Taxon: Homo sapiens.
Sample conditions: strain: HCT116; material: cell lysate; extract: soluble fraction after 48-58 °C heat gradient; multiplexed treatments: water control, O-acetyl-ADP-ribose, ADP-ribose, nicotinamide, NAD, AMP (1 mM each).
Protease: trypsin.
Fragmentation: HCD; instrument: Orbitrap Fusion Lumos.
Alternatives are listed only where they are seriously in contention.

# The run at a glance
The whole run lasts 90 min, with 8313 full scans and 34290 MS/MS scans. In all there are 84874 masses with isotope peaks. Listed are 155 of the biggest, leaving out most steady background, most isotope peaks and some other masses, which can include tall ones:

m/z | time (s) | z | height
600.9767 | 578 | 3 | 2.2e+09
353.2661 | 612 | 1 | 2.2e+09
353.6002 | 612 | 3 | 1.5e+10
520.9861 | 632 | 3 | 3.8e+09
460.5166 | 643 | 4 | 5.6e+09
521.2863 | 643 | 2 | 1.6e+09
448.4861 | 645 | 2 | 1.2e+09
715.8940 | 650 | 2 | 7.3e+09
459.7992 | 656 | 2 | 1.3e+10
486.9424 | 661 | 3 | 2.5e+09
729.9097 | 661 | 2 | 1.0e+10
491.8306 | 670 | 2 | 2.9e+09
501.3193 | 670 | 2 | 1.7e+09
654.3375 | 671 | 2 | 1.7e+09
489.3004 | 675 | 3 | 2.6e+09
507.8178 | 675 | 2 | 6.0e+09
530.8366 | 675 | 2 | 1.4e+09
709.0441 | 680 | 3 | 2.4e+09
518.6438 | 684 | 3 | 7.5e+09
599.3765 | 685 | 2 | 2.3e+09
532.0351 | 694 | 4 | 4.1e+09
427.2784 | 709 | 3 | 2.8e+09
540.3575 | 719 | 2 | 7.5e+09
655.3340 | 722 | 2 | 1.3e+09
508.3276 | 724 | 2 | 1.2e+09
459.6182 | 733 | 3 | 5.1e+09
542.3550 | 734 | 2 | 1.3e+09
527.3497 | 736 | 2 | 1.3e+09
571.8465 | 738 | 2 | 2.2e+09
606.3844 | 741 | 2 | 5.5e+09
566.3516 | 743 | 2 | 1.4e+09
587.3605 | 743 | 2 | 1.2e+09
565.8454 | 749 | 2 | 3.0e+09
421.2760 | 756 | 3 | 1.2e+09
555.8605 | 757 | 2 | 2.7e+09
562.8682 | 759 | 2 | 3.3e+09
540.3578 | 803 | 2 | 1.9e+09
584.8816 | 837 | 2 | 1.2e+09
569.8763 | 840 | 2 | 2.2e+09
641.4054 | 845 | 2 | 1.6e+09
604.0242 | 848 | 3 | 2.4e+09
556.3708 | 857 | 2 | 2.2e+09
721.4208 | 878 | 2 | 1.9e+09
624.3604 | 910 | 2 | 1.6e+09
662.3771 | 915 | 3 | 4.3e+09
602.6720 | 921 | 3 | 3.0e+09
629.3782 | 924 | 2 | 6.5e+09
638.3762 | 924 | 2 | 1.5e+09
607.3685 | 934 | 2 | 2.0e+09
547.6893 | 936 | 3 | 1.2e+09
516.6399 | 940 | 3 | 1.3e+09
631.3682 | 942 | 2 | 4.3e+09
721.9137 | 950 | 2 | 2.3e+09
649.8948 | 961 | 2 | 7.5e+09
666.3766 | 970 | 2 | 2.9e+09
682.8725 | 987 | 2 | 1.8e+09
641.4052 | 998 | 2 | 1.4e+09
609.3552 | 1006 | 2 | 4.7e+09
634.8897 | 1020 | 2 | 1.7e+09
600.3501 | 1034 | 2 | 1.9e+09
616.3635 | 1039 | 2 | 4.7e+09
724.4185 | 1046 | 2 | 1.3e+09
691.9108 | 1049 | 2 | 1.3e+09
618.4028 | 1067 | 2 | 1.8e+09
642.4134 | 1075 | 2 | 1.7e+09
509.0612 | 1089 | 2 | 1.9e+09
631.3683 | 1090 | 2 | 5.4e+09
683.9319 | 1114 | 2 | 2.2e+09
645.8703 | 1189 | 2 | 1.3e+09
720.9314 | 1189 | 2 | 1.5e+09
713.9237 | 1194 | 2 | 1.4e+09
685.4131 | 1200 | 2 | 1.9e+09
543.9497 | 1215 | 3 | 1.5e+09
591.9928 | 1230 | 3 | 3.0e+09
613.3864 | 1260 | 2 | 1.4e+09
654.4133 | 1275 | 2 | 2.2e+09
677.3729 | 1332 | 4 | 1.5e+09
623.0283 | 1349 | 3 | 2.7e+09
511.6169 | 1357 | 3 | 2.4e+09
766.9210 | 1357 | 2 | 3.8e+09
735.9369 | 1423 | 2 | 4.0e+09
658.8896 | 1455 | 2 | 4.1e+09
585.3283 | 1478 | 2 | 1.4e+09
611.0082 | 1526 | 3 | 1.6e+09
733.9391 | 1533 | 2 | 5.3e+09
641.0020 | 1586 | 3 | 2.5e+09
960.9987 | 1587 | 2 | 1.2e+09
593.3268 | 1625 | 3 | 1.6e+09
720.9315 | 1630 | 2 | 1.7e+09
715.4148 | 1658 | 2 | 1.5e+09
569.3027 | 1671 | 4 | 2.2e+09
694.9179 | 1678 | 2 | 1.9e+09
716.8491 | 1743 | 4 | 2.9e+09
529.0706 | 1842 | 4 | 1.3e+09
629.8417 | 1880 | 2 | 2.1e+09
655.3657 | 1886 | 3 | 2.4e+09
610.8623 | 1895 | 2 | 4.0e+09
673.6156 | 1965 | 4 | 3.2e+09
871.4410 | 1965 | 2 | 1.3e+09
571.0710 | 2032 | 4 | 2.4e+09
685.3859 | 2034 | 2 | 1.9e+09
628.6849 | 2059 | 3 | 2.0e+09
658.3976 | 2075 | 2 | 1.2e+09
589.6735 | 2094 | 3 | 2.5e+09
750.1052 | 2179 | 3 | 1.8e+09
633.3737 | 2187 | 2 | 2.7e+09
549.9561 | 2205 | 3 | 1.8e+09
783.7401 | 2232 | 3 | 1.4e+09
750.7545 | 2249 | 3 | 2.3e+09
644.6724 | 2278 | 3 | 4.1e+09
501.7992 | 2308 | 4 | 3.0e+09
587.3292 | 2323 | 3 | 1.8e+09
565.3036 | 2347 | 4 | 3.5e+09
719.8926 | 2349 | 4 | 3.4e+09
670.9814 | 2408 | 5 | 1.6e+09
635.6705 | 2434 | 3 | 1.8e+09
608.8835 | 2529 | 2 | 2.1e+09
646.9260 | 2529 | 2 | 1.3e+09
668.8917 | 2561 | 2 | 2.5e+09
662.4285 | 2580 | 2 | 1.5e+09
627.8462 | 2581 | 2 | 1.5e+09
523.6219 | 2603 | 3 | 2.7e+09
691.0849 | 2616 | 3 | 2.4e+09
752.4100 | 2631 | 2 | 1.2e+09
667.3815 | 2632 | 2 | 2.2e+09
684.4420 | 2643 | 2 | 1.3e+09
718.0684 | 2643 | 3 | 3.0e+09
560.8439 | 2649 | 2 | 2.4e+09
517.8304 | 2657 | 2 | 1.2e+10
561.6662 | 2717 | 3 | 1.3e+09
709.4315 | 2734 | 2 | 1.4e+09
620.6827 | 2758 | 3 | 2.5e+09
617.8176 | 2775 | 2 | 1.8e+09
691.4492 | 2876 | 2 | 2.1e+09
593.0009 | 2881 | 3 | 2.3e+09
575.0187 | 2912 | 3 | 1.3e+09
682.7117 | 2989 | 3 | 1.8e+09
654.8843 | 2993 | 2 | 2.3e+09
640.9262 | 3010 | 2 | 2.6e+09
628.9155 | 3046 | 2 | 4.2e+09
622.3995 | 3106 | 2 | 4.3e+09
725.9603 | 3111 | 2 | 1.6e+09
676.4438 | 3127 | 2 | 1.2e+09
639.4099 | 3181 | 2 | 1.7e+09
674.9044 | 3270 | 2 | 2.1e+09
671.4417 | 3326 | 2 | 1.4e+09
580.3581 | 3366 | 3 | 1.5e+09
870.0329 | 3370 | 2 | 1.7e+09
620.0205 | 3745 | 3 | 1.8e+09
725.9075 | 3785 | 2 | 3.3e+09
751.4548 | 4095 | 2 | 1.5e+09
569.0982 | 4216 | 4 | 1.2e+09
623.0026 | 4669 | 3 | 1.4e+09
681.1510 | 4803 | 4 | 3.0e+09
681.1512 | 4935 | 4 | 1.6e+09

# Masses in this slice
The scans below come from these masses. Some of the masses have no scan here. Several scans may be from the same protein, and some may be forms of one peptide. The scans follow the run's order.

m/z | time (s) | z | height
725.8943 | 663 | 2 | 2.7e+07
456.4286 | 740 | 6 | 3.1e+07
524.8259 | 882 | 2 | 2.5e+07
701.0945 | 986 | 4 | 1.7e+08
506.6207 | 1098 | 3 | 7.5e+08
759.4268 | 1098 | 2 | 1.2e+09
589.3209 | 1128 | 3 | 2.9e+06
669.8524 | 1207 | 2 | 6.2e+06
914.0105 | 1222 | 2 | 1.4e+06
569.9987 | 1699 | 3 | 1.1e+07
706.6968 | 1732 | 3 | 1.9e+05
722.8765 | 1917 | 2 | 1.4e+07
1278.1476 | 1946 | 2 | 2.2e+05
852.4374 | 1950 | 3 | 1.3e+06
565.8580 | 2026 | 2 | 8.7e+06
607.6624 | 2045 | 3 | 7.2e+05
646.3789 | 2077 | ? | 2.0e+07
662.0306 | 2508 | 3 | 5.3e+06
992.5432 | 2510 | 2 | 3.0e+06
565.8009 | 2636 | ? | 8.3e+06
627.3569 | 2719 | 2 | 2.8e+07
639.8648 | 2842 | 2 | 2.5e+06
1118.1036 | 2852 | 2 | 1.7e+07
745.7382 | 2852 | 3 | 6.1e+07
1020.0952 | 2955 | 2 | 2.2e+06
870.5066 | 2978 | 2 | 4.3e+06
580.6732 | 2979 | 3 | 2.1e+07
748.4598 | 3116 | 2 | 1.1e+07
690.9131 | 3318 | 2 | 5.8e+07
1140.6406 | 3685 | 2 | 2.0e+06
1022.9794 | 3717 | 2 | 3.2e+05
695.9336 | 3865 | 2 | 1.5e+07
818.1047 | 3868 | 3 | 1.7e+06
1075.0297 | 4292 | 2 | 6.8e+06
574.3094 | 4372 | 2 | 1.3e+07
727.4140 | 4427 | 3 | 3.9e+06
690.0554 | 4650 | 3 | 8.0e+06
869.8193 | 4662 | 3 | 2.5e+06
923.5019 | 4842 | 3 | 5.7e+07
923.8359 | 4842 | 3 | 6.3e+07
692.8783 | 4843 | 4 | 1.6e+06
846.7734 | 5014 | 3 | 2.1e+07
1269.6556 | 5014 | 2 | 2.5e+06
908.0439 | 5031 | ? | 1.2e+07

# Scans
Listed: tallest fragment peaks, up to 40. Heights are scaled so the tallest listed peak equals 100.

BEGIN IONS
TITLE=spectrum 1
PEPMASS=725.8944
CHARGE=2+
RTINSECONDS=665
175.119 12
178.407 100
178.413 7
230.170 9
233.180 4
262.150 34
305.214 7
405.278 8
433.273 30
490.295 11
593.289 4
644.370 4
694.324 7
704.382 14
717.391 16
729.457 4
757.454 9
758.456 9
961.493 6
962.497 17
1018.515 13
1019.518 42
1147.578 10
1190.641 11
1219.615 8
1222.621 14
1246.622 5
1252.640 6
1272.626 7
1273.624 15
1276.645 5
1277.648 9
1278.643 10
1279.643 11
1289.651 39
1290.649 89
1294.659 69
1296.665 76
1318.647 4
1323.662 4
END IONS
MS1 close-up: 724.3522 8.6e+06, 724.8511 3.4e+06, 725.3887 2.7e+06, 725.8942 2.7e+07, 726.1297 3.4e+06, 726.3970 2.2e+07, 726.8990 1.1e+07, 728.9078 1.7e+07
Suggested sequence: (+304.21)-QGPGLTTTESR
Confidence: 0.99
Peak assignments:
  175.119 y1
  262.150 y2
  593.289 y5
  961.493 y9
  1018.515 y10
  433.273 b1
  490.295 b2
  644.370 b4
  757.454 b5
  405.278 a1
  729.457 a5
  305.214 tag ion

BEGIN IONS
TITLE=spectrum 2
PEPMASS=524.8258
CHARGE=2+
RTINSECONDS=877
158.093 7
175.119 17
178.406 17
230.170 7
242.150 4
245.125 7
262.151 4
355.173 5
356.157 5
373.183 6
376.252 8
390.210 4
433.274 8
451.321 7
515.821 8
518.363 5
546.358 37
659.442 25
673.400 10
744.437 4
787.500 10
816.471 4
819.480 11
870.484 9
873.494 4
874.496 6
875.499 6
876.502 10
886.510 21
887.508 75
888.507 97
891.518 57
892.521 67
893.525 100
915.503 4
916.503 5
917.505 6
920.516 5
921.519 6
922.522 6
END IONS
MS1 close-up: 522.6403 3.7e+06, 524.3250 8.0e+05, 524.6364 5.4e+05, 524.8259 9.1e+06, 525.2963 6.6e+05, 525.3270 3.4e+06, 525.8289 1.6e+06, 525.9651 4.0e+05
Suggested sequence: (+304.21)-AGLIQSR
Confidence: 0.65
Runners-up: (+304.21)-AGLLQSR [0.30]
The sequence fits with Ile and with Leu.
Peak assignments, taking the likeliest candidate:
  175.119 y1
  262.151 y2
  390.210 y3
  673.400 y6
  376.252 b1
  433.274 b2
  546.358 b3
  659.442 b4
  787.500 b5
  158.093 y1-NH3
  245.125 y2-NH3
  373.183 y3-NH3
  518.363 a3
  515.821 precursor-H2O++

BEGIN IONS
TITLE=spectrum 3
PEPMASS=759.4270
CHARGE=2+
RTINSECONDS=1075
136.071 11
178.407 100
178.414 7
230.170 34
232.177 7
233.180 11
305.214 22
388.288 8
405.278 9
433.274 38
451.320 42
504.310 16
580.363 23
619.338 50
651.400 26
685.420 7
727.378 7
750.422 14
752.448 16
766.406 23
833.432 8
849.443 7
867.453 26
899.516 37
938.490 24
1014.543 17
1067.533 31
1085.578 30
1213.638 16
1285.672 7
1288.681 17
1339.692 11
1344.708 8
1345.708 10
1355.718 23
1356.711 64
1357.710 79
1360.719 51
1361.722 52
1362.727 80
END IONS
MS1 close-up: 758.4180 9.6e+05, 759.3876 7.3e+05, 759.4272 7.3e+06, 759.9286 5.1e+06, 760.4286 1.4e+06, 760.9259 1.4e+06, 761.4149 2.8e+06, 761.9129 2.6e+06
Suggested sequence: (+304.21)-QADFTAEK(+304.21)
Confidence: 0.99
Peak assignments:
  451.320 y1
  580.363 y2
  651.400 y3
  752.448 y4
  899.516 y5
  1014.543 y6
  1085.578 y7
  433.274 b1
  504.310 b2
  619.338 b3
  766.406 b4
  867.453 b5
  938.490 b6
  1067.533 b7
  849.443 b5-H2O
  405.278 a1
  750.422 precursor-H2O++
  305.214 tag ion

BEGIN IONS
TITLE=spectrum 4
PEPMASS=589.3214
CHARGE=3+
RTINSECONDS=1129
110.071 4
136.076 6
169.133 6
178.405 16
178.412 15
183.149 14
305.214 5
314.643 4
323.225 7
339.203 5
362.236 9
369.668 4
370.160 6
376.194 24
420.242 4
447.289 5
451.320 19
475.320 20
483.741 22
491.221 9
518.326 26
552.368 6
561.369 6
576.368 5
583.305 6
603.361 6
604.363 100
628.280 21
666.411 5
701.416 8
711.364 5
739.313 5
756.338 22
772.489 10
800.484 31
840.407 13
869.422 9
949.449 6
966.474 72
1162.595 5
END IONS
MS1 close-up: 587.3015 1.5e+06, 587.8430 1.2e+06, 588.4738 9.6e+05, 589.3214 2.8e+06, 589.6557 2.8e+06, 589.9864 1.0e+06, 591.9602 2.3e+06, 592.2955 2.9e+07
Suggested sequence: (+304.21)-GLEPVPIQHN(+0.98)GGSR
Confidence: 0.99
Peak assignments:
  376.194 y4
  491.221 y5
  628.280 y6
  314.643 y6++
  756.338 y7
  869.422 y8
  966.474 y9
  483.741 y9++
  1162.595 y11
  362.236 b1
  475.320 b2
  604.363 b3
  701.416 b4
  800.484 b5
  739.313 y7-NH3
  369.668 y7-H2O++
  370.160 y7-NH3++
  949.449 y9-NH3
  576.368 a3
  772.489 a5
  339.203 internal PIQ
  110.071 immonium H
  305.214 tag ion

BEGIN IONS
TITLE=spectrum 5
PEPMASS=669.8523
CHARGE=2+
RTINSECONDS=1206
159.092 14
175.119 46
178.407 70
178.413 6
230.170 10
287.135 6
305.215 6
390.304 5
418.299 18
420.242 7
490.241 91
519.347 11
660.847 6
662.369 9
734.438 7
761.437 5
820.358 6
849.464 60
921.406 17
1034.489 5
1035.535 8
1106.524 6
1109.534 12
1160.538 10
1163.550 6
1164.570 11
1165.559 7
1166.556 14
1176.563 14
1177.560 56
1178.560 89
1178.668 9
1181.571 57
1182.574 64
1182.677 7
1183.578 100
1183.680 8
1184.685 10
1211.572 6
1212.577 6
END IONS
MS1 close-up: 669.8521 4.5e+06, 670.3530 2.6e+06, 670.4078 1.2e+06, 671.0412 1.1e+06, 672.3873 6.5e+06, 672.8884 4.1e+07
Suggested sequence: (+304.21)-LTSQDWER
Confidence: 0.99
Peak assignments:
  175.119 y1
  490.241 y3
  820.358 y6
  921.406 y7
  418.299 b1
  519.347 b2
  734.438 b4
  849.464 b5
  1035.535 b6
  287.135 y2-NH3
  390.304 a1
  660.847 precursor-H2O++
  159.092 immonium W
  305.215 tag ion

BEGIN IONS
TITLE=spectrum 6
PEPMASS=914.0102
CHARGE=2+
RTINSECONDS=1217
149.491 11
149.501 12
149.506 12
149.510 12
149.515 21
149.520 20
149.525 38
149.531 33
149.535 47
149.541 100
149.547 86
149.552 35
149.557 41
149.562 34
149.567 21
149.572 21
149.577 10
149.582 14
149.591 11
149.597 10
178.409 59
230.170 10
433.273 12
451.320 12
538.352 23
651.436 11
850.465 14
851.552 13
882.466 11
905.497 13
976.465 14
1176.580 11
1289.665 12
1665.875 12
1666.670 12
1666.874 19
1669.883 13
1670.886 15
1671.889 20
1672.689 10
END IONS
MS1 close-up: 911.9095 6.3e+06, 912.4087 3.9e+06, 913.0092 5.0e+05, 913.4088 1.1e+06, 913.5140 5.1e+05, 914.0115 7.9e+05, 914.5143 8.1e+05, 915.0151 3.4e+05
Suggested sequence: (+304.21)-QQNEGDSIISK(+304.21)
Confidence: 0.90
Peak assignments:
  451.320 y1
  538.352 y2
  651.436 y3
  851.552 y5
  433.273 b1
  976.465 b6
  1176.580 b8
  1289.665 b9
  905.497 precursor-NH3++

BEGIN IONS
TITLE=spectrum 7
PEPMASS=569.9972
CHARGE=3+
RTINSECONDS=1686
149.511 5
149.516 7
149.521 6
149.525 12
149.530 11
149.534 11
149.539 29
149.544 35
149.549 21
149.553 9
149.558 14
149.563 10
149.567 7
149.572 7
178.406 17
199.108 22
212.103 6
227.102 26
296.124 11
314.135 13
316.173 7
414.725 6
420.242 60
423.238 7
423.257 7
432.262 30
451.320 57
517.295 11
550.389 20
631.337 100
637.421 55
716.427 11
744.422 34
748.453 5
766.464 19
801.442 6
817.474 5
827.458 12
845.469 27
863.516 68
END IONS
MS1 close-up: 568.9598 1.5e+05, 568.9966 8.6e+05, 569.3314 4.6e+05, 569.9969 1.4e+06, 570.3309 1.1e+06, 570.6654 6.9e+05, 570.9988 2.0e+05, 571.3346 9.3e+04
Suggested sequence: (+304.21)-DPNLTPESVK(+304.21)
Confidence: 0.99
Peak assignments:
  451.320 y1
  550.389 y2
  637.421 y3
  766.464 y4
  863.516 y5
  432.262 y5++
  420.242 b1
  517.295 b2
  631.337 b3
  744.422 b4
  845.469 b5
  748.453 y4-H2O
  423.257 y5-H2O++
  827.458 b5-H2O
  716.427 a4
  817.474 a5
  199.108 internal TP
  212.103 internal PN
  227.102 internal PE
  296.124 internal PES-H2O
  314.135 internal PES

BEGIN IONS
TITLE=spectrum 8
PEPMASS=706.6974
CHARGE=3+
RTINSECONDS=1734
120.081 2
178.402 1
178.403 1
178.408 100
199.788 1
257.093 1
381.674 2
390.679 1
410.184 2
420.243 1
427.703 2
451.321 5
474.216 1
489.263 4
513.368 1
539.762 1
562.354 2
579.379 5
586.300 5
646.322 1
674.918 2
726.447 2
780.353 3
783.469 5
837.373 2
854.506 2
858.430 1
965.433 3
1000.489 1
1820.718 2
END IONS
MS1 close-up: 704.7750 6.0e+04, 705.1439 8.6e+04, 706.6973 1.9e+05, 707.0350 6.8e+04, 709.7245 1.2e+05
Suggested sequence: (+304.21)-DC(+57.02)P(+15.99)SGQLDAAGFQK(+304.21)
Confidence: 0.75
Peak assignments:
  451.321 y1
  579.379 y2
  726.447 y3
  783.469 y4
  854.506 y5
  420.243 b1
  780.353 b4
  837.373 b5
  965.433 b6
  562.354 y2-NH3
  120.081 immonium F

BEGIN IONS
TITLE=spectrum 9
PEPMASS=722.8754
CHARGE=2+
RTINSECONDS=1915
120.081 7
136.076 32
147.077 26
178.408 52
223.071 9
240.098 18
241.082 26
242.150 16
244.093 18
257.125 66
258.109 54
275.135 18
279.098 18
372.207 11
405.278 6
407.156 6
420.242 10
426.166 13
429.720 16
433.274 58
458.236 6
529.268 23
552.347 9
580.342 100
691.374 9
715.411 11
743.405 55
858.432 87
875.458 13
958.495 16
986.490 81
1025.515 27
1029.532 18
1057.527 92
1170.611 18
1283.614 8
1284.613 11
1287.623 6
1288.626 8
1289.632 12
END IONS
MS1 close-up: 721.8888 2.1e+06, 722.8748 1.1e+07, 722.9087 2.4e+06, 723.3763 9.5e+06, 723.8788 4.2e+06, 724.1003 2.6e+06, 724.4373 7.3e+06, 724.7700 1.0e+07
Suggested sequence: (+304.21)-QFYDQALQQ
Confidence: 0.99
Peak assignments:
  147.077 y1
  275.135 y2
  433.274 b1
  580.342 b2
  743.405 b3
  858.432 b4
  986.490 b5
  1057.527 b6
  1170.611 b7
  257.125 y2-H2O
  258.109 y2-NH3
  405.278 a1
  552.347 a2
  715.411 a3
  958.495 a5
  1029.532 a6
  242.150 internal LQ
  244.093 internal DQ
  279.098 internal YD
  407.156 internal YDQ
  426.166 internal FYD
  120.081 immonium F
  136.076 immonium Y

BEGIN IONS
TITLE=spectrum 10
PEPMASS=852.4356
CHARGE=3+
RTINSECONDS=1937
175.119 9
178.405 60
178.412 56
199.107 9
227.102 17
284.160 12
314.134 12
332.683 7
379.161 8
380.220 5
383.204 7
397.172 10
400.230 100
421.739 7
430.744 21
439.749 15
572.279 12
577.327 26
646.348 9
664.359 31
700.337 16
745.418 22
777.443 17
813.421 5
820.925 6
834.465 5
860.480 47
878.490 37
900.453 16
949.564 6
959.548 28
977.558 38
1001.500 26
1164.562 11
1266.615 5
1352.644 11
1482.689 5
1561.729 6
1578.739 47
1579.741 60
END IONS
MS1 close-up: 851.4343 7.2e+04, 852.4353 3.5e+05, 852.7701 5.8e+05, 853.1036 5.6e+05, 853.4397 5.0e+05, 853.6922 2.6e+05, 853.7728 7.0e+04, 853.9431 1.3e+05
Suggested sequence: (+304.21)-SGQSLTVPESTYTSIQGDPQR
Confidence: 0.99
Peak assignments:
  175.119 y1
  400.230 y3
  572.279 y5
  700.337 y6
  813.421 y7
  900.453 y8
  1001.500 y9
  1164.562 y10
  1352.644 y12
  1578.739 y14
  577.327 b3
  664.359 b4
  777.443 b5
  878.490 b6
  977.558 b7
  383.204 y3-NH3
  646.348 b4-H2O
  860.480 b6-H2O
  959.548 b7-H2O
  949.564 a7
  199.107 internal PE-CO
  227.102 internal PE
  314.134 internal PES
  1579.741 y14 isotope

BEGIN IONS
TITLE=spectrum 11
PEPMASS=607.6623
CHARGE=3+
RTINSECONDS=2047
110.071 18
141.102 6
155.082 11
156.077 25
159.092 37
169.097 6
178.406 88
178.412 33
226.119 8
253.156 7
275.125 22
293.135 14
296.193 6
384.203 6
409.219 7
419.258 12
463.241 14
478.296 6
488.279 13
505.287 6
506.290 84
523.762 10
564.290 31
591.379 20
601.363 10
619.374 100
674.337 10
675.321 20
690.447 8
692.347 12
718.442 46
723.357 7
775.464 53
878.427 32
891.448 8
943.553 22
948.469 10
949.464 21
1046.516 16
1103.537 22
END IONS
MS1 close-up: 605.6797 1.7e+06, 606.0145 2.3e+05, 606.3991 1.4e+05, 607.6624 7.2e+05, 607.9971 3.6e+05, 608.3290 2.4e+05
Suggested sequence: (+304.21)-NSLVGPAWQTGLHH
Confidence: 0.99
Peak assignments:
  156.077 y1
  293.135 y2
  463.241 y4
  564.290 y5
  692.347 y6
  878.427 y7
  949.464 y8
  1046.516 y9
  523.762 y9++
  1103.537 y10
  419.258 b1
  506.290 b2
  619.374 b3
  718.442 b4
  775.464 b5
  943.553 b7
  275.125 y2-H2O
  674.337 y6-H2O
  675.321 y6-NH3
  488.279 b2-H2O
  601.363 b3-H2O
  478.296 a2
  591.379 a3
  690.447 a4
  141.102 internal PA-CO
  155.082 internal GP
  169.097 internal PA
  226.119 internal GPA
  409.219 internal TGLH
  110.071 immonium H
  159.092 immonium W

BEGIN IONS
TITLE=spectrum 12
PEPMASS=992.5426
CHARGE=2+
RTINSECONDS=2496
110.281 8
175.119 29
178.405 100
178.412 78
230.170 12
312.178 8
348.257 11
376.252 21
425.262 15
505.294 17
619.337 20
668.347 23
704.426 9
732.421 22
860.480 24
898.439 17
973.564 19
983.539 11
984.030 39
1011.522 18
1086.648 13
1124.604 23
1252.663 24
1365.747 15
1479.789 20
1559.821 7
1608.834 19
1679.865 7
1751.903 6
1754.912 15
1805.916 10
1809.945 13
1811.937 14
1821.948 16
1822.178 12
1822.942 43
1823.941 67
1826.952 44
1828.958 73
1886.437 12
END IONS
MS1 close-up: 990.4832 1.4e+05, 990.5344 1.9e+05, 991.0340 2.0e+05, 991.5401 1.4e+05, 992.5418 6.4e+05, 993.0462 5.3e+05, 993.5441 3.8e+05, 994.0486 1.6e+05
Suggested sequence: (+304.21)-AENLQLLTENELHR
Confidence: 0.99
Peak assignments:
  175.119 y1
  312.178 y2
  425.262 y3
  668.347 y5
  898.439 y7
  1011.522 y8
  1124.604 y9
  1252.663 y10
  1365.747 y11
  1479.789 y12
  1608.834 y13
  376.252 b1
  505.294 b2
  619.337 b3
  732.421 b4
  860.480 b5
  973.564 b6
  1086.648 b7
  1559.821 b11
  348.257 a1
  704.426 a4
  983.539 precursor-H2O++
  984.030 precursor-NH3++

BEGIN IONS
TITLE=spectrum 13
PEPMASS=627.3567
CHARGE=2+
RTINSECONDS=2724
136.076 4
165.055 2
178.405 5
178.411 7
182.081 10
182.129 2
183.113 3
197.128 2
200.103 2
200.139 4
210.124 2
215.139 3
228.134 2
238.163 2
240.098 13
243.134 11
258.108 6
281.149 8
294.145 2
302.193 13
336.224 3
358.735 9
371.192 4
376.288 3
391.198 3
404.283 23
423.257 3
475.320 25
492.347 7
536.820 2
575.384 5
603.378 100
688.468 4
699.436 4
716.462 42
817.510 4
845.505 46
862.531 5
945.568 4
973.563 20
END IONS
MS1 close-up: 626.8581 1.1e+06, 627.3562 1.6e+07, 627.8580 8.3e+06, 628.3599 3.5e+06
Suggested sequence: (+304.21)-VAQLEQVY
Confidence: 0.99
Peak assignments:
  182.081 y1
  281.149 y2
  404.283 b1
  475.320 b2
  603.378 b3
  716.462 b4
  845.505 b5
  973.563 b6
  391.198 y3-H2O
  699.436 b4-NH3
  376.288 a1
  575.384 a3
  688.468 a4
  817.510 a5
  945.568 a6
  200.103 internal AQ
  200.139 internal QV-CO
  215.139 internal LE-CO
  228.134 internal QV
  240.098 internal EQ-H2O
  243.134 internal LE
  258.108 internal EQ
  371.192 internal QLE
  136.076 immonium Y

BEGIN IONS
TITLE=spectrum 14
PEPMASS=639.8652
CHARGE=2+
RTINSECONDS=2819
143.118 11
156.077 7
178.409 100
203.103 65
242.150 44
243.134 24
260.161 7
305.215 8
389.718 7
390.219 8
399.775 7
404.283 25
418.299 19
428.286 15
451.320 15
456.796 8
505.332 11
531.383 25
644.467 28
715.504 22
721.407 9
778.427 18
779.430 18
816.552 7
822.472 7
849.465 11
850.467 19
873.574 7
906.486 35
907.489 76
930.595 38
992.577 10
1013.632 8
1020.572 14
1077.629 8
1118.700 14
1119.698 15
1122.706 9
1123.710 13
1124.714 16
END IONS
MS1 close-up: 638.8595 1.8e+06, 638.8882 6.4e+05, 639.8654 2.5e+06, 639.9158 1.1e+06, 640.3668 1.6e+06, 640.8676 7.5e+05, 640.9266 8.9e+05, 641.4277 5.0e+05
Suggested sequence: (+304.21)-VTSEGAGLQL
Confidence: 0.99
Peak assignments:
  260.161 y2
  404.283 b1
  505.332 b2
  721.407 b4
  778.427 b5
  849.465 b6
  906.486 b7
  242.150 y2-H2O
  243.134 y2-NH3
  305.215 tag ion

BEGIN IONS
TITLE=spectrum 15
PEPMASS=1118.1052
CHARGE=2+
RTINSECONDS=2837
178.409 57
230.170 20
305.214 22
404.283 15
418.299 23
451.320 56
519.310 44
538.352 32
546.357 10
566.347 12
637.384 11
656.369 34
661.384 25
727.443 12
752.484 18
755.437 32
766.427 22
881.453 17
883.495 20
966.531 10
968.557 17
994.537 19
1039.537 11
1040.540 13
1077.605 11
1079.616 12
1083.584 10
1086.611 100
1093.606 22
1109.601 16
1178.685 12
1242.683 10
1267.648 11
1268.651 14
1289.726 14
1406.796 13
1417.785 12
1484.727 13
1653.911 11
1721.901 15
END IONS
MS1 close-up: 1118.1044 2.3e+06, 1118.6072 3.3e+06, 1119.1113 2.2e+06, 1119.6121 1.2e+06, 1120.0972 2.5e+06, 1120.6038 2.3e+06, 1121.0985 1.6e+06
Suggested sequence: (+304.21)-LQDTYNLDTDTISK(+304.21)
Confidence: 0.99
Peak assignments:
  451.320 y1
  538.352 y2
  752.484 y4
  968.557 y6
  1083.584 y7
  418.299 b1
  546.357 b2
  661.384 b3
  1039.537 b6
  1267.648 b8
  305.214 tag ion
  1040.540 b6 isotope
  1268.651 b8 isotope

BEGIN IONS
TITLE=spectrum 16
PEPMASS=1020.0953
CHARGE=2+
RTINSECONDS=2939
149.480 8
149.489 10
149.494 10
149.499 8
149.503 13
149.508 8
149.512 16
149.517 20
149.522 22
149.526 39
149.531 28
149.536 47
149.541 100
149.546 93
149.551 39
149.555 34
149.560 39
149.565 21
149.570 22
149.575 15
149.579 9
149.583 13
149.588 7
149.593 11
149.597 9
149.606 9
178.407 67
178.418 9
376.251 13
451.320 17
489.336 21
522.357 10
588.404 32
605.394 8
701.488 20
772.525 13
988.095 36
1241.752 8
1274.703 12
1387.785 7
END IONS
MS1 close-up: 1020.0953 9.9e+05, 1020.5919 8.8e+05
Suggested sequence: (+304.21)-ALVIAQNNIEM(+15.99)AK(+304.21)
Confidence: 0.90
Peak assignments:
  451.320 y1
  522.357 y2
  376.251 b1
  489.336 b2
  588.404 b3
  701.488 b4
  772.525 b5
  1241.752 b9
  605.394 y3-CH4SO
  1274.703 y9-CH4SO
  1387.785 y10-CH4SO
  988.095 precursor-CH4SO++

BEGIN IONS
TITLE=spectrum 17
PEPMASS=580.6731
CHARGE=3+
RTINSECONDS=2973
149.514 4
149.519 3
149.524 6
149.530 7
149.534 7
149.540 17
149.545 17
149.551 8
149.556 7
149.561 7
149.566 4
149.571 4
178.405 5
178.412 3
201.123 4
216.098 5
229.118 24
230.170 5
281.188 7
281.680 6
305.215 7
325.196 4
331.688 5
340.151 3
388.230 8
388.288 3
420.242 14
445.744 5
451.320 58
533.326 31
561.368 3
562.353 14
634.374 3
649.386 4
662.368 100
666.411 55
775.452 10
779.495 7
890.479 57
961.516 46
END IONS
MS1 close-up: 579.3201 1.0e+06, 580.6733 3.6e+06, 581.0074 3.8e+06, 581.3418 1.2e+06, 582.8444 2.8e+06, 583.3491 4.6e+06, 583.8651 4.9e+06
Suggested sequence: (+304.21)-DIEIDALSQK(+304.21)
Confidence: 0.99
Peak assignments:
  451.320 y1
  666.411 y3
  779.495 y4
  420.242 b1
  533.326 b2
  662.368 b3
  775.452 b4
  890.479 b5
  961.516 b6
  561.368 y2-H2O
  562.353 y2-NH3
  281.680 y2-NH3++
  649.386 y3-NH3
  325.196 y3-NH3++
  634.374 a3
  201.123 internal LS
  216.098 internal SQ
  229.118 internal ID
  305.215 tag ion

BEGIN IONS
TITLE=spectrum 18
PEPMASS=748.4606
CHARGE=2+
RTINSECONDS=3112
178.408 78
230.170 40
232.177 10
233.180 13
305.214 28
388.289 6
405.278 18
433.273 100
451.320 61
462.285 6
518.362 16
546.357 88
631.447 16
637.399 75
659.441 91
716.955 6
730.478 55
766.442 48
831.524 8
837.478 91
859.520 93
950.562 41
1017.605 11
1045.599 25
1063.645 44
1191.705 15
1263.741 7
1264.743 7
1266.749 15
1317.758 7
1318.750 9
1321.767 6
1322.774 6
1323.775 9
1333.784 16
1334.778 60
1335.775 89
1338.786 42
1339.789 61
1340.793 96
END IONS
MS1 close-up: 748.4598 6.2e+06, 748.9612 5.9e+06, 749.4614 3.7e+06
Suggested sequence: (+304.21)-QLIAEWK(+304.21)
Confidence: 0.99
Peak assignments:
  451.320 y1
  637.399 y2
  766.442 y3
  837.478 y4
  950.562 y5
  1063.645 y6
  433.273 b1
  546.357 b2
  659.441 b3
  730.478 b4
  859.520 b5
  1045.599 b6
  405.278 a1
  518.362 a2
  631.447 a3
  831.524 a5
  1017.605 a6
  305.214 tag ion

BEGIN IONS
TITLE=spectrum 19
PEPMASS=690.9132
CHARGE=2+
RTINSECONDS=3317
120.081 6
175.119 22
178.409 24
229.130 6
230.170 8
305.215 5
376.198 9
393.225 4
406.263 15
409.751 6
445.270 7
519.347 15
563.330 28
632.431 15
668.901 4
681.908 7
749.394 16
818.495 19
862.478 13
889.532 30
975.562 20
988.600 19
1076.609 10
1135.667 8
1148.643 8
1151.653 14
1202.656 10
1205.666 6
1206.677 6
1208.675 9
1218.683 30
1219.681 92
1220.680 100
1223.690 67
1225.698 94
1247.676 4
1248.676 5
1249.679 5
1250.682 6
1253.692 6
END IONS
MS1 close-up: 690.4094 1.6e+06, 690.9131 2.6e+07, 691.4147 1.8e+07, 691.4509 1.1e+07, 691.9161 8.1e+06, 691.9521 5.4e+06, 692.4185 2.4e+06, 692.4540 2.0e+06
Suggested sequence: (+304.21)-TLIGEAVFAR
Confidence: 0.99
Peak assignments:
  175.119 y1
  393.225 y3
  563.330 y5
  749.394 y7
  862.478 y8
  975.562 y9
  406.263 b1
  519.347 b2
  632.431 b3
  818.495 b5
  889.532 b6
  988.600 b7
  1135.667 b8
  229.130 y2-NH3
  376.198 y3-NH3
  681.908 precursor-H2O++
  120.081 immonium F
  305.215 tag ion

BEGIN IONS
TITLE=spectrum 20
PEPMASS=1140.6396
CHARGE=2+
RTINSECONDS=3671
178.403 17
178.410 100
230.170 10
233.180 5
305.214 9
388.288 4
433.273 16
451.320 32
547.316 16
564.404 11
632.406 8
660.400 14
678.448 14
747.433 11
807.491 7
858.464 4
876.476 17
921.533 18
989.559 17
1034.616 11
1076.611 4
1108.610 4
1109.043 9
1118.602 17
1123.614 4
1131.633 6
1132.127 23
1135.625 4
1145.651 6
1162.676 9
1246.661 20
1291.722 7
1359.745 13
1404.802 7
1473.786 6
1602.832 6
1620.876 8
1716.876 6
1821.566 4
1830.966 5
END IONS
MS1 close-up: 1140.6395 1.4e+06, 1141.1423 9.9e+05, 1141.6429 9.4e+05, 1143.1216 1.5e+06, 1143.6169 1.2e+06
Suggested sequence: (+304.21)-QNLSELEQLNENLK(+304.21)
Confidence: 0.99
Peak assignments:
  451.320 y1
  564.404 y2
  678.448 y3
  807.491 y4
  921.533 y5
  1034.616 y6
  1162.676 y7
  1291.722 y8
  1404.802 y9
  1620.876 y11
  433.273 b1
  547.316 b2
  660.400 b3
  747.433 b4
  876.476 b5
  989.559 b6
  1118.602 b7
  1246.661 b8
  1359.745 b9
  1473.786 b10
  1602.832 b11
  1716.876 b12
  1145.651 y7-NH3
  1830.966 y13-NH3
  858.464 b5-H2O
  632.406 a3
  1131.633 precursor-H2O++
  1132.127 precursor-NH3++
  305.214 tag ion

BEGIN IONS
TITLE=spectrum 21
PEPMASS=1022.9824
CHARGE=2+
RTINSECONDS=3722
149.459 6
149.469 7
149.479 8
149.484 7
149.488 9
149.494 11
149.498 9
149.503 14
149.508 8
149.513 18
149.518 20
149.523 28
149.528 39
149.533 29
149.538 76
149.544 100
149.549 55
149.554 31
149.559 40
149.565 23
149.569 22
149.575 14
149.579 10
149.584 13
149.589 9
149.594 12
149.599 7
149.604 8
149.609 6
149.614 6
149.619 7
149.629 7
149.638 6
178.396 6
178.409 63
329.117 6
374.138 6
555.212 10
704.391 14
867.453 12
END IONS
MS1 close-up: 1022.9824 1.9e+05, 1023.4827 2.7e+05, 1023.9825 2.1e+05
Suggested sequence: (+304.21)-AVNDYPSLYYPEM(+15.99)Y
Confidence: 0.45
Peak assignments:
  329.117 y2
  555.212 y4
  704.391 b4
  867.453 b5

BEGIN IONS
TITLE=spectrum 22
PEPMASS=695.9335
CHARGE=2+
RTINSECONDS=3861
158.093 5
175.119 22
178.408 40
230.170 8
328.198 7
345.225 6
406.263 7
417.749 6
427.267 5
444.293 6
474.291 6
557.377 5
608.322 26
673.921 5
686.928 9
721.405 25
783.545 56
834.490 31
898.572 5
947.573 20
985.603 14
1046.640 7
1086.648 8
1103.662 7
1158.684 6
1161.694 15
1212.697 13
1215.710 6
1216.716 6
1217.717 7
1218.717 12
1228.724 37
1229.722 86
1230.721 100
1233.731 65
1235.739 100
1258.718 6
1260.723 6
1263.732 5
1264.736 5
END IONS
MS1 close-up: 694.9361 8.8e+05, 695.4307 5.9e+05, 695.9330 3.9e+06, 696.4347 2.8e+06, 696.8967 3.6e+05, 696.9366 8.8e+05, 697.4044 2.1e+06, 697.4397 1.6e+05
Suggested sequence: (+304.21)-TSDIILVGLR
Confidence: 0.99
Peak assignments:
  175.119 y1
  345.225 y3
  444.293 y4
  557.377 y5
  783.545 y7
  898.572 y8
  985.603 y9
  406.263 b1
  608.322 b3
  721.405 b4
  834.490 b5
  947.573 b6
  1046.640 b7
  1103.662 b8
  158.093 y1-NH3
  328.198 y3-NH3
  427.267 y4-NH3
  686.928 precursor-H2O++

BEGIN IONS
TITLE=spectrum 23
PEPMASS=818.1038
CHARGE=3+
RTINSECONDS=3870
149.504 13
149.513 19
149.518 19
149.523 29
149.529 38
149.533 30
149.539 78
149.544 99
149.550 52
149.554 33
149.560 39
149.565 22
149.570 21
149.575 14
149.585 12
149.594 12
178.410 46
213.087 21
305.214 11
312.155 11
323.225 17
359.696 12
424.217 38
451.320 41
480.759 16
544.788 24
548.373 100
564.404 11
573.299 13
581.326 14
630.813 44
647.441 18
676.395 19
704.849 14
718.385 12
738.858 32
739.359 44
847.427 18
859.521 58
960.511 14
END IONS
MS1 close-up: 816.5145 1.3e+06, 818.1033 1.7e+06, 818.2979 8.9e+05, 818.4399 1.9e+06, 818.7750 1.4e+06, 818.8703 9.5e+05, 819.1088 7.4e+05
Suggested sequence: (+304.21)-EFHELQGDFSVPDVPK(+304.21)
Confidence: 0.99
Peak assignments:
  451.320 y1
  548.373 y2
  647.441 y3
  859.521 y5
  581.326 b2
  718.385 b3
  359.696 b3++
  847.427 b4
  424.217 b4++
  960.511 b5
  480.759 b5++
  544.788 b6++
  573.299 b7++
  630.813 b8++
  738.858 b10-H2O++
  213.087 internal PD
  312.155 internal VPD
  305.214 tag ion
  739.359 b10-H2O++ isotope

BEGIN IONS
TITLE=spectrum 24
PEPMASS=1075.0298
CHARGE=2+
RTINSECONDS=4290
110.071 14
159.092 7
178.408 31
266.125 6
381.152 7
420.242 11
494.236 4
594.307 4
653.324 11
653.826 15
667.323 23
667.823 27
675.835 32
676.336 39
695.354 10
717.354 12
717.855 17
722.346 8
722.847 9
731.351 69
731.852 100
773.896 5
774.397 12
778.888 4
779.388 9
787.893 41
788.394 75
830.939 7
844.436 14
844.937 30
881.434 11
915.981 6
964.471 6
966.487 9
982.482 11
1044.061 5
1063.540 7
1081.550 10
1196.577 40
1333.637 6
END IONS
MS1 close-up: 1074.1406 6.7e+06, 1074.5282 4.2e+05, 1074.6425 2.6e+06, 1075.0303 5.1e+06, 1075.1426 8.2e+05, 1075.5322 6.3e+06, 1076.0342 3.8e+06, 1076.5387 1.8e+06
Suggested sequence: (+304.21)-DSSTWTVDHQLLWGEA
Confidence: 0.99
Peak assignments:
  420.242 b1
  594.307 b3
  695.354 b4
  881.434 b5
  982.482 b6
  1081.550 b7
  1196.577 b8
  1333.637 b9
  667.323 b9++
  731.351 b10++
  787.893 b11++
  844.436 b12++
  964.471 b6-H2O
  1063.540 b7-H2O
  722.346 b10-H2O++
  778.888 b11-H2O++
  266.125 internal HQ
  381.152 internal DHQ
  494.236 internal DHQL
  110.071 immonium H
  159.092 immonium W
  667.823 b9++ isotope
  722.847 b10-H2O++ isotope
  731.852 b10++ isotope
  788.394 b11++ isotope

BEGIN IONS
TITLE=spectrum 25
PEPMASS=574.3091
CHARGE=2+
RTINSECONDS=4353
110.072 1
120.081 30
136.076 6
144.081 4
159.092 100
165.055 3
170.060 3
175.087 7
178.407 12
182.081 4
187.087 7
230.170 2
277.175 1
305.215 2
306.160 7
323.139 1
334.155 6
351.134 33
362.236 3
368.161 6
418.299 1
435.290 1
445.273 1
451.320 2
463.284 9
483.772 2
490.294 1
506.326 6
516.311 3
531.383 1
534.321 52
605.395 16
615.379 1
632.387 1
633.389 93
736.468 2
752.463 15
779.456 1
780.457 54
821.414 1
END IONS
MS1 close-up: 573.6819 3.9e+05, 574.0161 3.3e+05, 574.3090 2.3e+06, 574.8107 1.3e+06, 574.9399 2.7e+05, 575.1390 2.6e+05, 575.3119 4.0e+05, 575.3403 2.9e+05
Suggested sequence: (+304.21)-GTAVFWY
Confidence: 0.99
Peak assignments:
  182.081 y1
  368.161 y2
  362.236 b1
  463.284 b2
  534.321 b3
  633.389 b4
  780.457 b5
  445.273 b2-H2O
  516.311 b3-H2O
  615.379 b4-H2O
  435.290 a2
  506.326 a3
  605.395 a4
  752.463 a5
  306.160 internal FW-CO
  334.155 internal FW
  120.081 immonium F
  136.076 immonium Y
  159.092 immonium W
  305.215 tag ion

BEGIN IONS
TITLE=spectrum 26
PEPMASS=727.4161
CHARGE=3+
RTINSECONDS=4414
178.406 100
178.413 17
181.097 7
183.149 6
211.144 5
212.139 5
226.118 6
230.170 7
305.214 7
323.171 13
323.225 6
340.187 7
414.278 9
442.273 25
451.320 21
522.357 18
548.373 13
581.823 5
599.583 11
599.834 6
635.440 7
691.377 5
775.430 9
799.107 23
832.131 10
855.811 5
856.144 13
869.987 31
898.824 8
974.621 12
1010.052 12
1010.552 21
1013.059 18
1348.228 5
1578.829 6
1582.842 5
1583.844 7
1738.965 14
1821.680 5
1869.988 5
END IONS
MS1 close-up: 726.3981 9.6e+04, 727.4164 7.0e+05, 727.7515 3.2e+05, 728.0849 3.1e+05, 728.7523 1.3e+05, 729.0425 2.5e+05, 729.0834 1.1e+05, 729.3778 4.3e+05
Suggested sequence: unknown

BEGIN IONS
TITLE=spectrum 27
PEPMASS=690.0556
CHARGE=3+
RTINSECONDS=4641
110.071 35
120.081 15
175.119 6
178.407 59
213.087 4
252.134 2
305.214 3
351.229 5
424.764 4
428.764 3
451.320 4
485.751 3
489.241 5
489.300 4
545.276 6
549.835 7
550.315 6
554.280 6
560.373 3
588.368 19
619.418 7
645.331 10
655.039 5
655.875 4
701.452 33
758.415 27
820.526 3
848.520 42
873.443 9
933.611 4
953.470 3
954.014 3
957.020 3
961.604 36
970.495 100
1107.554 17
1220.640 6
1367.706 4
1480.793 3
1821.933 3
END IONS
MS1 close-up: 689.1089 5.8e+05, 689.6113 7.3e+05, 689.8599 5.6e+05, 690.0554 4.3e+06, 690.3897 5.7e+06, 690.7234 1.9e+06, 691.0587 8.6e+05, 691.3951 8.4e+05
Suggested sequence: (+304.21)-PSVLFLHPDLGVGGAER
Confidence: 0.99
Peak assignments:
  175.119 y1
  489.241 y5
  645.331 y7
  758.415 y8
  873.443 y9
  970.495 y10
  485.751 y10++
  1107.554 y11
  554.280 y11++
  1220.640 y12
  1367.706 y13
  1480.793 y14
  489.300 b2
  588.368 b3
  701.452 b4
  848.520 b5
  961.604 b6
  549.835 b7++
  655.875 b9++
  953.470 y10-NH3
  545.276 y11-H2O++
  560.373 a3
  820.526 a5
  933.611 a6
  213.087 internal PD
  110.071 immonium H
  120.081 immonium F
  305.214 tag ion

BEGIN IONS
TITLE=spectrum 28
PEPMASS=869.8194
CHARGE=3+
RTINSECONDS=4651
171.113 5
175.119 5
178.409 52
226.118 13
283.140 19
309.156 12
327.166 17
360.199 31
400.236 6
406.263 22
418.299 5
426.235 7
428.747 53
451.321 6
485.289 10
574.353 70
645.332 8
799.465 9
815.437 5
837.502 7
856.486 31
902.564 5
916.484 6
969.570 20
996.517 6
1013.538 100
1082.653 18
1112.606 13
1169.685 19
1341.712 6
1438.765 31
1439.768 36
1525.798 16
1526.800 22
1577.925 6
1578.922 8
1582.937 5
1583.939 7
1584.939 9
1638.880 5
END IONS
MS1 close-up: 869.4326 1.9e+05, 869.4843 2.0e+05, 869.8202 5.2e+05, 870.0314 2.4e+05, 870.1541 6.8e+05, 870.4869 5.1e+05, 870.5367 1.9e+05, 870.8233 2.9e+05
Suggested sequence: (+304.21)-TPAPQGLLSPTQVPTGLGLDGQR
Confidence: 0.99
Peak assignments:
  175.119 y1
  360.199 y3
  645.332 y6
  815.437 y8
  916.484 y9
  1013.538 y10
  1112.606 y11
  1341.712 y13
  1438.765 y14
  1525.798 y15
  1638.880 y16
  406.263 b1
  574.353 b3
  799.465 b5
  856.486 b6
  969.570 b7
  1082.653 b8
  1169.685 b9
  996.517 y10-NH3
  171.113 internal GL
  226.118 internal PQ
  283.140 internal PQG
  309.156 internal PTQ-H2O
  327.166 internal PTQ
  426.235 internal PTQV
  1439.768 y14 isotope
  1526.800 y15 isotope

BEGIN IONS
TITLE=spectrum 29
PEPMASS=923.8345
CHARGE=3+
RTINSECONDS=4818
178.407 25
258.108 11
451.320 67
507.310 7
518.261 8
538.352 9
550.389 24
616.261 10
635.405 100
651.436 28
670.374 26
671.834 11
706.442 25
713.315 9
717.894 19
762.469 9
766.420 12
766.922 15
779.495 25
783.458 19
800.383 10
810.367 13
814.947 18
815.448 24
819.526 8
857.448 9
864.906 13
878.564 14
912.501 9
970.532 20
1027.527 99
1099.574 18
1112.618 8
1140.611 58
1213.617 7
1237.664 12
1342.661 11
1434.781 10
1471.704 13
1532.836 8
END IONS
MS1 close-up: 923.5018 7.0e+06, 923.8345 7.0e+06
Suggested sequence: (+304.21)-TTYLEDLPPPPEYELAPSK(+304.21) via the M+1 peak
Confidence: 0.99
Peak assignments:
  451.320 y1
  538.352 y2
  635.405 y3
  706.442 y4
  819.526 y5
  1434.781 y10
  717.894 y10++
  766.420 y11++
  814.947 y12++
  507.310 b2
  670.374 b3
  783.458 b4
  912.501 b5
  1027.527 b6
  1140.611 b7
  1237.664 b8
  1112.618 a7
  518.261 internal PPPPE
  616.261 internal PPEYE
  713.315 internal PPPEYE
  766.922 y11++ isotope
  815.448 y12++ isotope

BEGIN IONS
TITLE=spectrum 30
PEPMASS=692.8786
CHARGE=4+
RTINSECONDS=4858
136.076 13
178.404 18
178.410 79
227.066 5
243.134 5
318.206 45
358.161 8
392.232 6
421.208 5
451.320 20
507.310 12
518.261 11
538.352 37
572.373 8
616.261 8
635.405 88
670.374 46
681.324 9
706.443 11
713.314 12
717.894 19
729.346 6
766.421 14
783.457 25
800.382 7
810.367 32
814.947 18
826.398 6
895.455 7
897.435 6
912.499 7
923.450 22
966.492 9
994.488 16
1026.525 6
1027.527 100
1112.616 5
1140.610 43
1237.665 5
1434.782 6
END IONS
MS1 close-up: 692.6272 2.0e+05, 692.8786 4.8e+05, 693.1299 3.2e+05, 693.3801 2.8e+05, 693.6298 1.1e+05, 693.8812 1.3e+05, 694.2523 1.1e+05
Suggested sequence: (+304.21)-TTYLEDLPPPPEYELAPSK(+304.21)
Confidence: 0.99
Peak assignments:
  451.320 y1
  538.352 y2
  635.405 y3
  318.206 y3++
  706.443 y4
  1434.782 y10
  717.894 y10++
  766.421 y11++
  814.947 y12++
  507.310 b2
  670.374 b3
  783.457 b4
  912.499 b5
  1027.527 b6
  1140.610 b7
  1237.665 b8
  1112.616 a7
  243.134 internal LE
  358.161 internal LED
  421.208 internal PPPE
  518.261 internal PPPPE
  616.261 internal PPEYE
  681.324 internal PPPPEY
  713.314 internal PPPEYE
  729.346 internal PPEYEL
  136.076 immonium Y

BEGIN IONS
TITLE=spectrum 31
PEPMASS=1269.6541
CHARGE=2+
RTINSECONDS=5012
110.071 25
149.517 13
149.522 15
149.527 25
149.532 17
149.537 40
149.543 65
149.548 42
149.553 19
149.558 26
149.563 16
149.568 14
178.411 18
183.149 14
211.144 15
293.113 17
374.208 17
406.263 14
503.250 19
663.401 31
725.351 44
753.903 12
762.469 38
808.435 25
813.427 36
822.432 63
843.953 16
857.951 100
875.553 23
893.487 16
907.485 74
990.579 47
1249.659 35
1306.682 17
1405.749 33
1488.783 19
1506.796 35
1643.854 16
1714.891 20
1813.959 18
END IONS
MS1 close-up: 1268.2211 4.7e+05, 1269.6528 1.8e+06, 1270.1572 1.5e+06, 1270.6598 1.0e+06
Suggested sequence: (+304.21)-TTGVVLDSGDGVTHAVPIYEGF
Confidence: 0.99
Peak assignments:
  725.351 y6
  406.263 b1
  663.401 b4
  762.469 b5
  875.553 b6
  990.579 b7
  1249.659 b10
  1306.682 b11
  1405.749 b12
  1506.796 b13
  1643.854 b14
  822.432 b14++
  1714.891 b15
  857.951 b15++
  1813.959 b16
  907.485 b16++
  1488.783 b13-H2O
  813.427 b14-H2O++
  183.149 internal PI-CO
  211.144 internal PI
  293.113 internal YE
  374.208 internal PIY
  503.250 internal PIYE
  110.071 immonium H

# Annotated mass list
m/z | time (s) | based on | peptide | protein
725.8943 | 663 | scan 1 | (+304.21)-QGPGLTTTESR | GAA
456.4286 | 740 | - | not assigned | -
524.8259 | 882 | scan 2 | (+304.21)-AGLIQSR (I or L uncertain) | BCCIP (or a close relative)
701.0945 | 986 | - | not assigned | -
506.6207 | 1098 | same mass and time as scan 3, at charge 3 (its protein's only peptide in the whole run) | (+304.21)-QADFTAEK(+304.21) | HABP4 (rests on one peptide)
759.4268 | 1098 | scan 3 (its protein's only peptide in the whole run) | (+304.21)-QADFTAEK(+304.21) | HABP4 (rests on one peptide)
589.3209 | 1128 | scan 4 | (+304.21)-GLEPVPIQHN(+0.98)GGSR | BCCIP
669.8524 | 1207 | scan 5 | (+304.21)-LTSQDWER | ALG2
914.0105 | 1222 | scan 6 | (+304.21)-QQNEGDSIISK(+304.21) | TRIP11
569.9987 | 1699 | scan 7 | (+304.21)-DPNLTPESVK(+304.21) | TTI2
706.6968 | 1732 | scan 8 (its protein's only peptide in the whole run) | (+304.21)-DC(+57.02)P(+15.99)SGQLDAAGFQK(+304.21) (uncertain) | NCS1, if the peptide is right (rests on one peptide)
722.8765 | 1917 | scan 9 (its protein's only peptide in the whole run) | (+304.21)-QFYDQALQQ | CD81 (rests on one peptide)
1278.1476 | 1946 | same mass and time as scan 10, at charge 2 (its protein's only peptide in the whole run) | (+304.21)-SGQSLTVPESTYTSIQGDPQR | PAG1 (rests on one peptide)
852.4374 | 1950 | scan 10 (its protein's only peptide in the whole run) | (+304.21)-SGQSLTVPESTYTSIQGDPQR | PAG1 (rests on one peptide)
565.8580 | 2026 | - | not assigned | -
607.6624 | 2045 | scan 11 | (+304.21)-NSLVGPAWQTGLHH | TTI2
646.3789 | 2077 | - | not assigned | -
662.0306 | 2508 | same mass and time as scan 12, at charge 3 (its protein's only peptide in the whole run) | (+304.21)-AENLQLLTENELHR | HEXIM1 (rests on one peptide)
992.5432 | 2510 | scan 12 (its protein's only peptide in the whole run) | (+304.21)-AENLQLLTENELHR | HEXIM1 (rests on one peptide)
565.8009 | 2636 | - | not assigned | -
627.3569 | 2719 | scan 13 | (+304.21)-VAQLEQVY | SNRPD3
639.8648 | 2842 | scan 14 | (+304.21)-VTSEGAGLQL | GAA
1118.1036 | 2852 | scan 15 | (+304.21)-LQDTYNLDTDTISK(+304.21) | P4HA1
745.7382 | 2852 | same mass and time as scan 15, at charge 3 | (+304.21)-LQDTYNLDTDTISK(+304.21) | P4HA1
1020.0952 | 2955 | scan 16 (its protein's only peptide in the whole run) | (+304.21)-ALVIAQNNIEM(+15.99)AK(+304.21) | CBL (rests on one peptide)
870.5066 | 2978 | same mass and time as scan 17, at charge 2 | (+304.21)-DIEIDALSQK(+304.21) | TRIP11
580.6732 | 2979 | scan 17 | (+304.21)-DIEIDALSQK(+304.21) | TRIP11
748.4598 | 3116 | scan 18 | (+304.21)-QLIAEWK(+304.21) | TRIP11
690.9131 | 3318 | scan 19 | (+304.21)-TLIGEAVFAR | PGD
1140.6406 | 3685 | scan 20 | (+304.21)-QNLSELEQLNENLK(+304.21) | TRIP11
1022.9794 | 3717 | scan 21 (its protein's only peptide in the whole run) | (+304.21)-AVNDYPSLYYPEM(+15.99)Y (only a guess) | CDC25B, if the peptide is right (rests on one peptide)
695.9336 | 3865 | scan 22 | (+304.21)-TSDIILVGLR | EIF1AY (or a close relative)
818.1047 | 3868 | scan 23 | (+304.21)-EFHELQGDFSVPDVPK(+304.21) | VPS39
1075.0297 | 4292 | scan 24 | (+304.21)-DSSTWTVDHQLLWGEA | GAA
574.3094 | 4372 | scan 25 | (+304.21)-GTAVFWY | P4HA1 (or a close relative)
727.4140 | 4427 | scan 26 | not assigned | -
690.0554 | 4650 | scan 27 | (+304.21)-PSVLFLHPDLGVGGAER | ALG2
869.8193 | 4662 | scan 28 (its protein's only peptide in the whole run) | (+304.21)-TPAPQGLLSPTQVPTGLGLDGQR | CABLES2 (rests on one peptide)
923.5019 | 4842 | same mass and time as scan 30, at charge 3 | (+304.21)-TTYLEDLPPPPEYELAPSK(+304.21) | GRSF1
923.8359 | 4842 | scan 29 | (+304.21)-TTYLEDLPPPPEYELAPSK(+304.21) via the M+1 peak | GRSF1
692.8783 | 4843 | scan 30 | (+304.21)-TTYLEDLPPPPEYELAPSK(+304.21) | GRSF1
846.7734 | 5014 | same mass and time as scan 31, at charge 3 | (+304.21)-TTGVVLDSGDGVTHAVPIYEGF | ACTR1A (or a close relative)
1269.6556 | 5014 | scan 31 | (+304.21)-TTGVVLDSGDGVTHAVPIYEGF | ACTR1A (or a close relative)
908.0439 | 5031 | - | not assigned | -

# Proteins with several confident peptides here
- Scans 1, 14 and 24: 3 peptides of Lysosomal alpha-glucosidase (GAA, P10253). These scans cover residues 734-749, 827-837 and 892-901 of its 952 residues.
- Scans 2 and 4: 2 peptides of Isoform 2 of BRCA2 and CDKN1A-interacting protein (BCCIP, Q9P287-2). These scans cover residues 274-287 and 298-304 of its 322 residues. 1 of the peptides could also come from a close relative.
- Scans 5 and 27: 2 peptides of Alpha-1,3/1,6-mannosyltransferase ALG2 (ALG2, Q9H553). These scans cover residues 15-31 and 254-261 of its 416 residues.
- Scans 6, 17, 18 and 20: 4 peptides of Thyroid receptor-interacting protein 11 (TRIP11, Q15643). These scans cover residues 521-531, 656-669, 1170-1179 and 1700-1706 of its 1979 residues.
- Scans 7 and 11: 2 peptides of TELO2-interacting protein 2 (TTI2, Q6NXR4). These scans cover residues 132-145 and 442-451 of its 508 residues.
- Scans 15 and 25: 2 peptides of Prolyl 4-hydroxylase subunit alpha-1 (P4HA1, P13674). These scans cover residues 137-150 and 480-486 of its 534 residues. 1 of the peptides could also come from a close relative.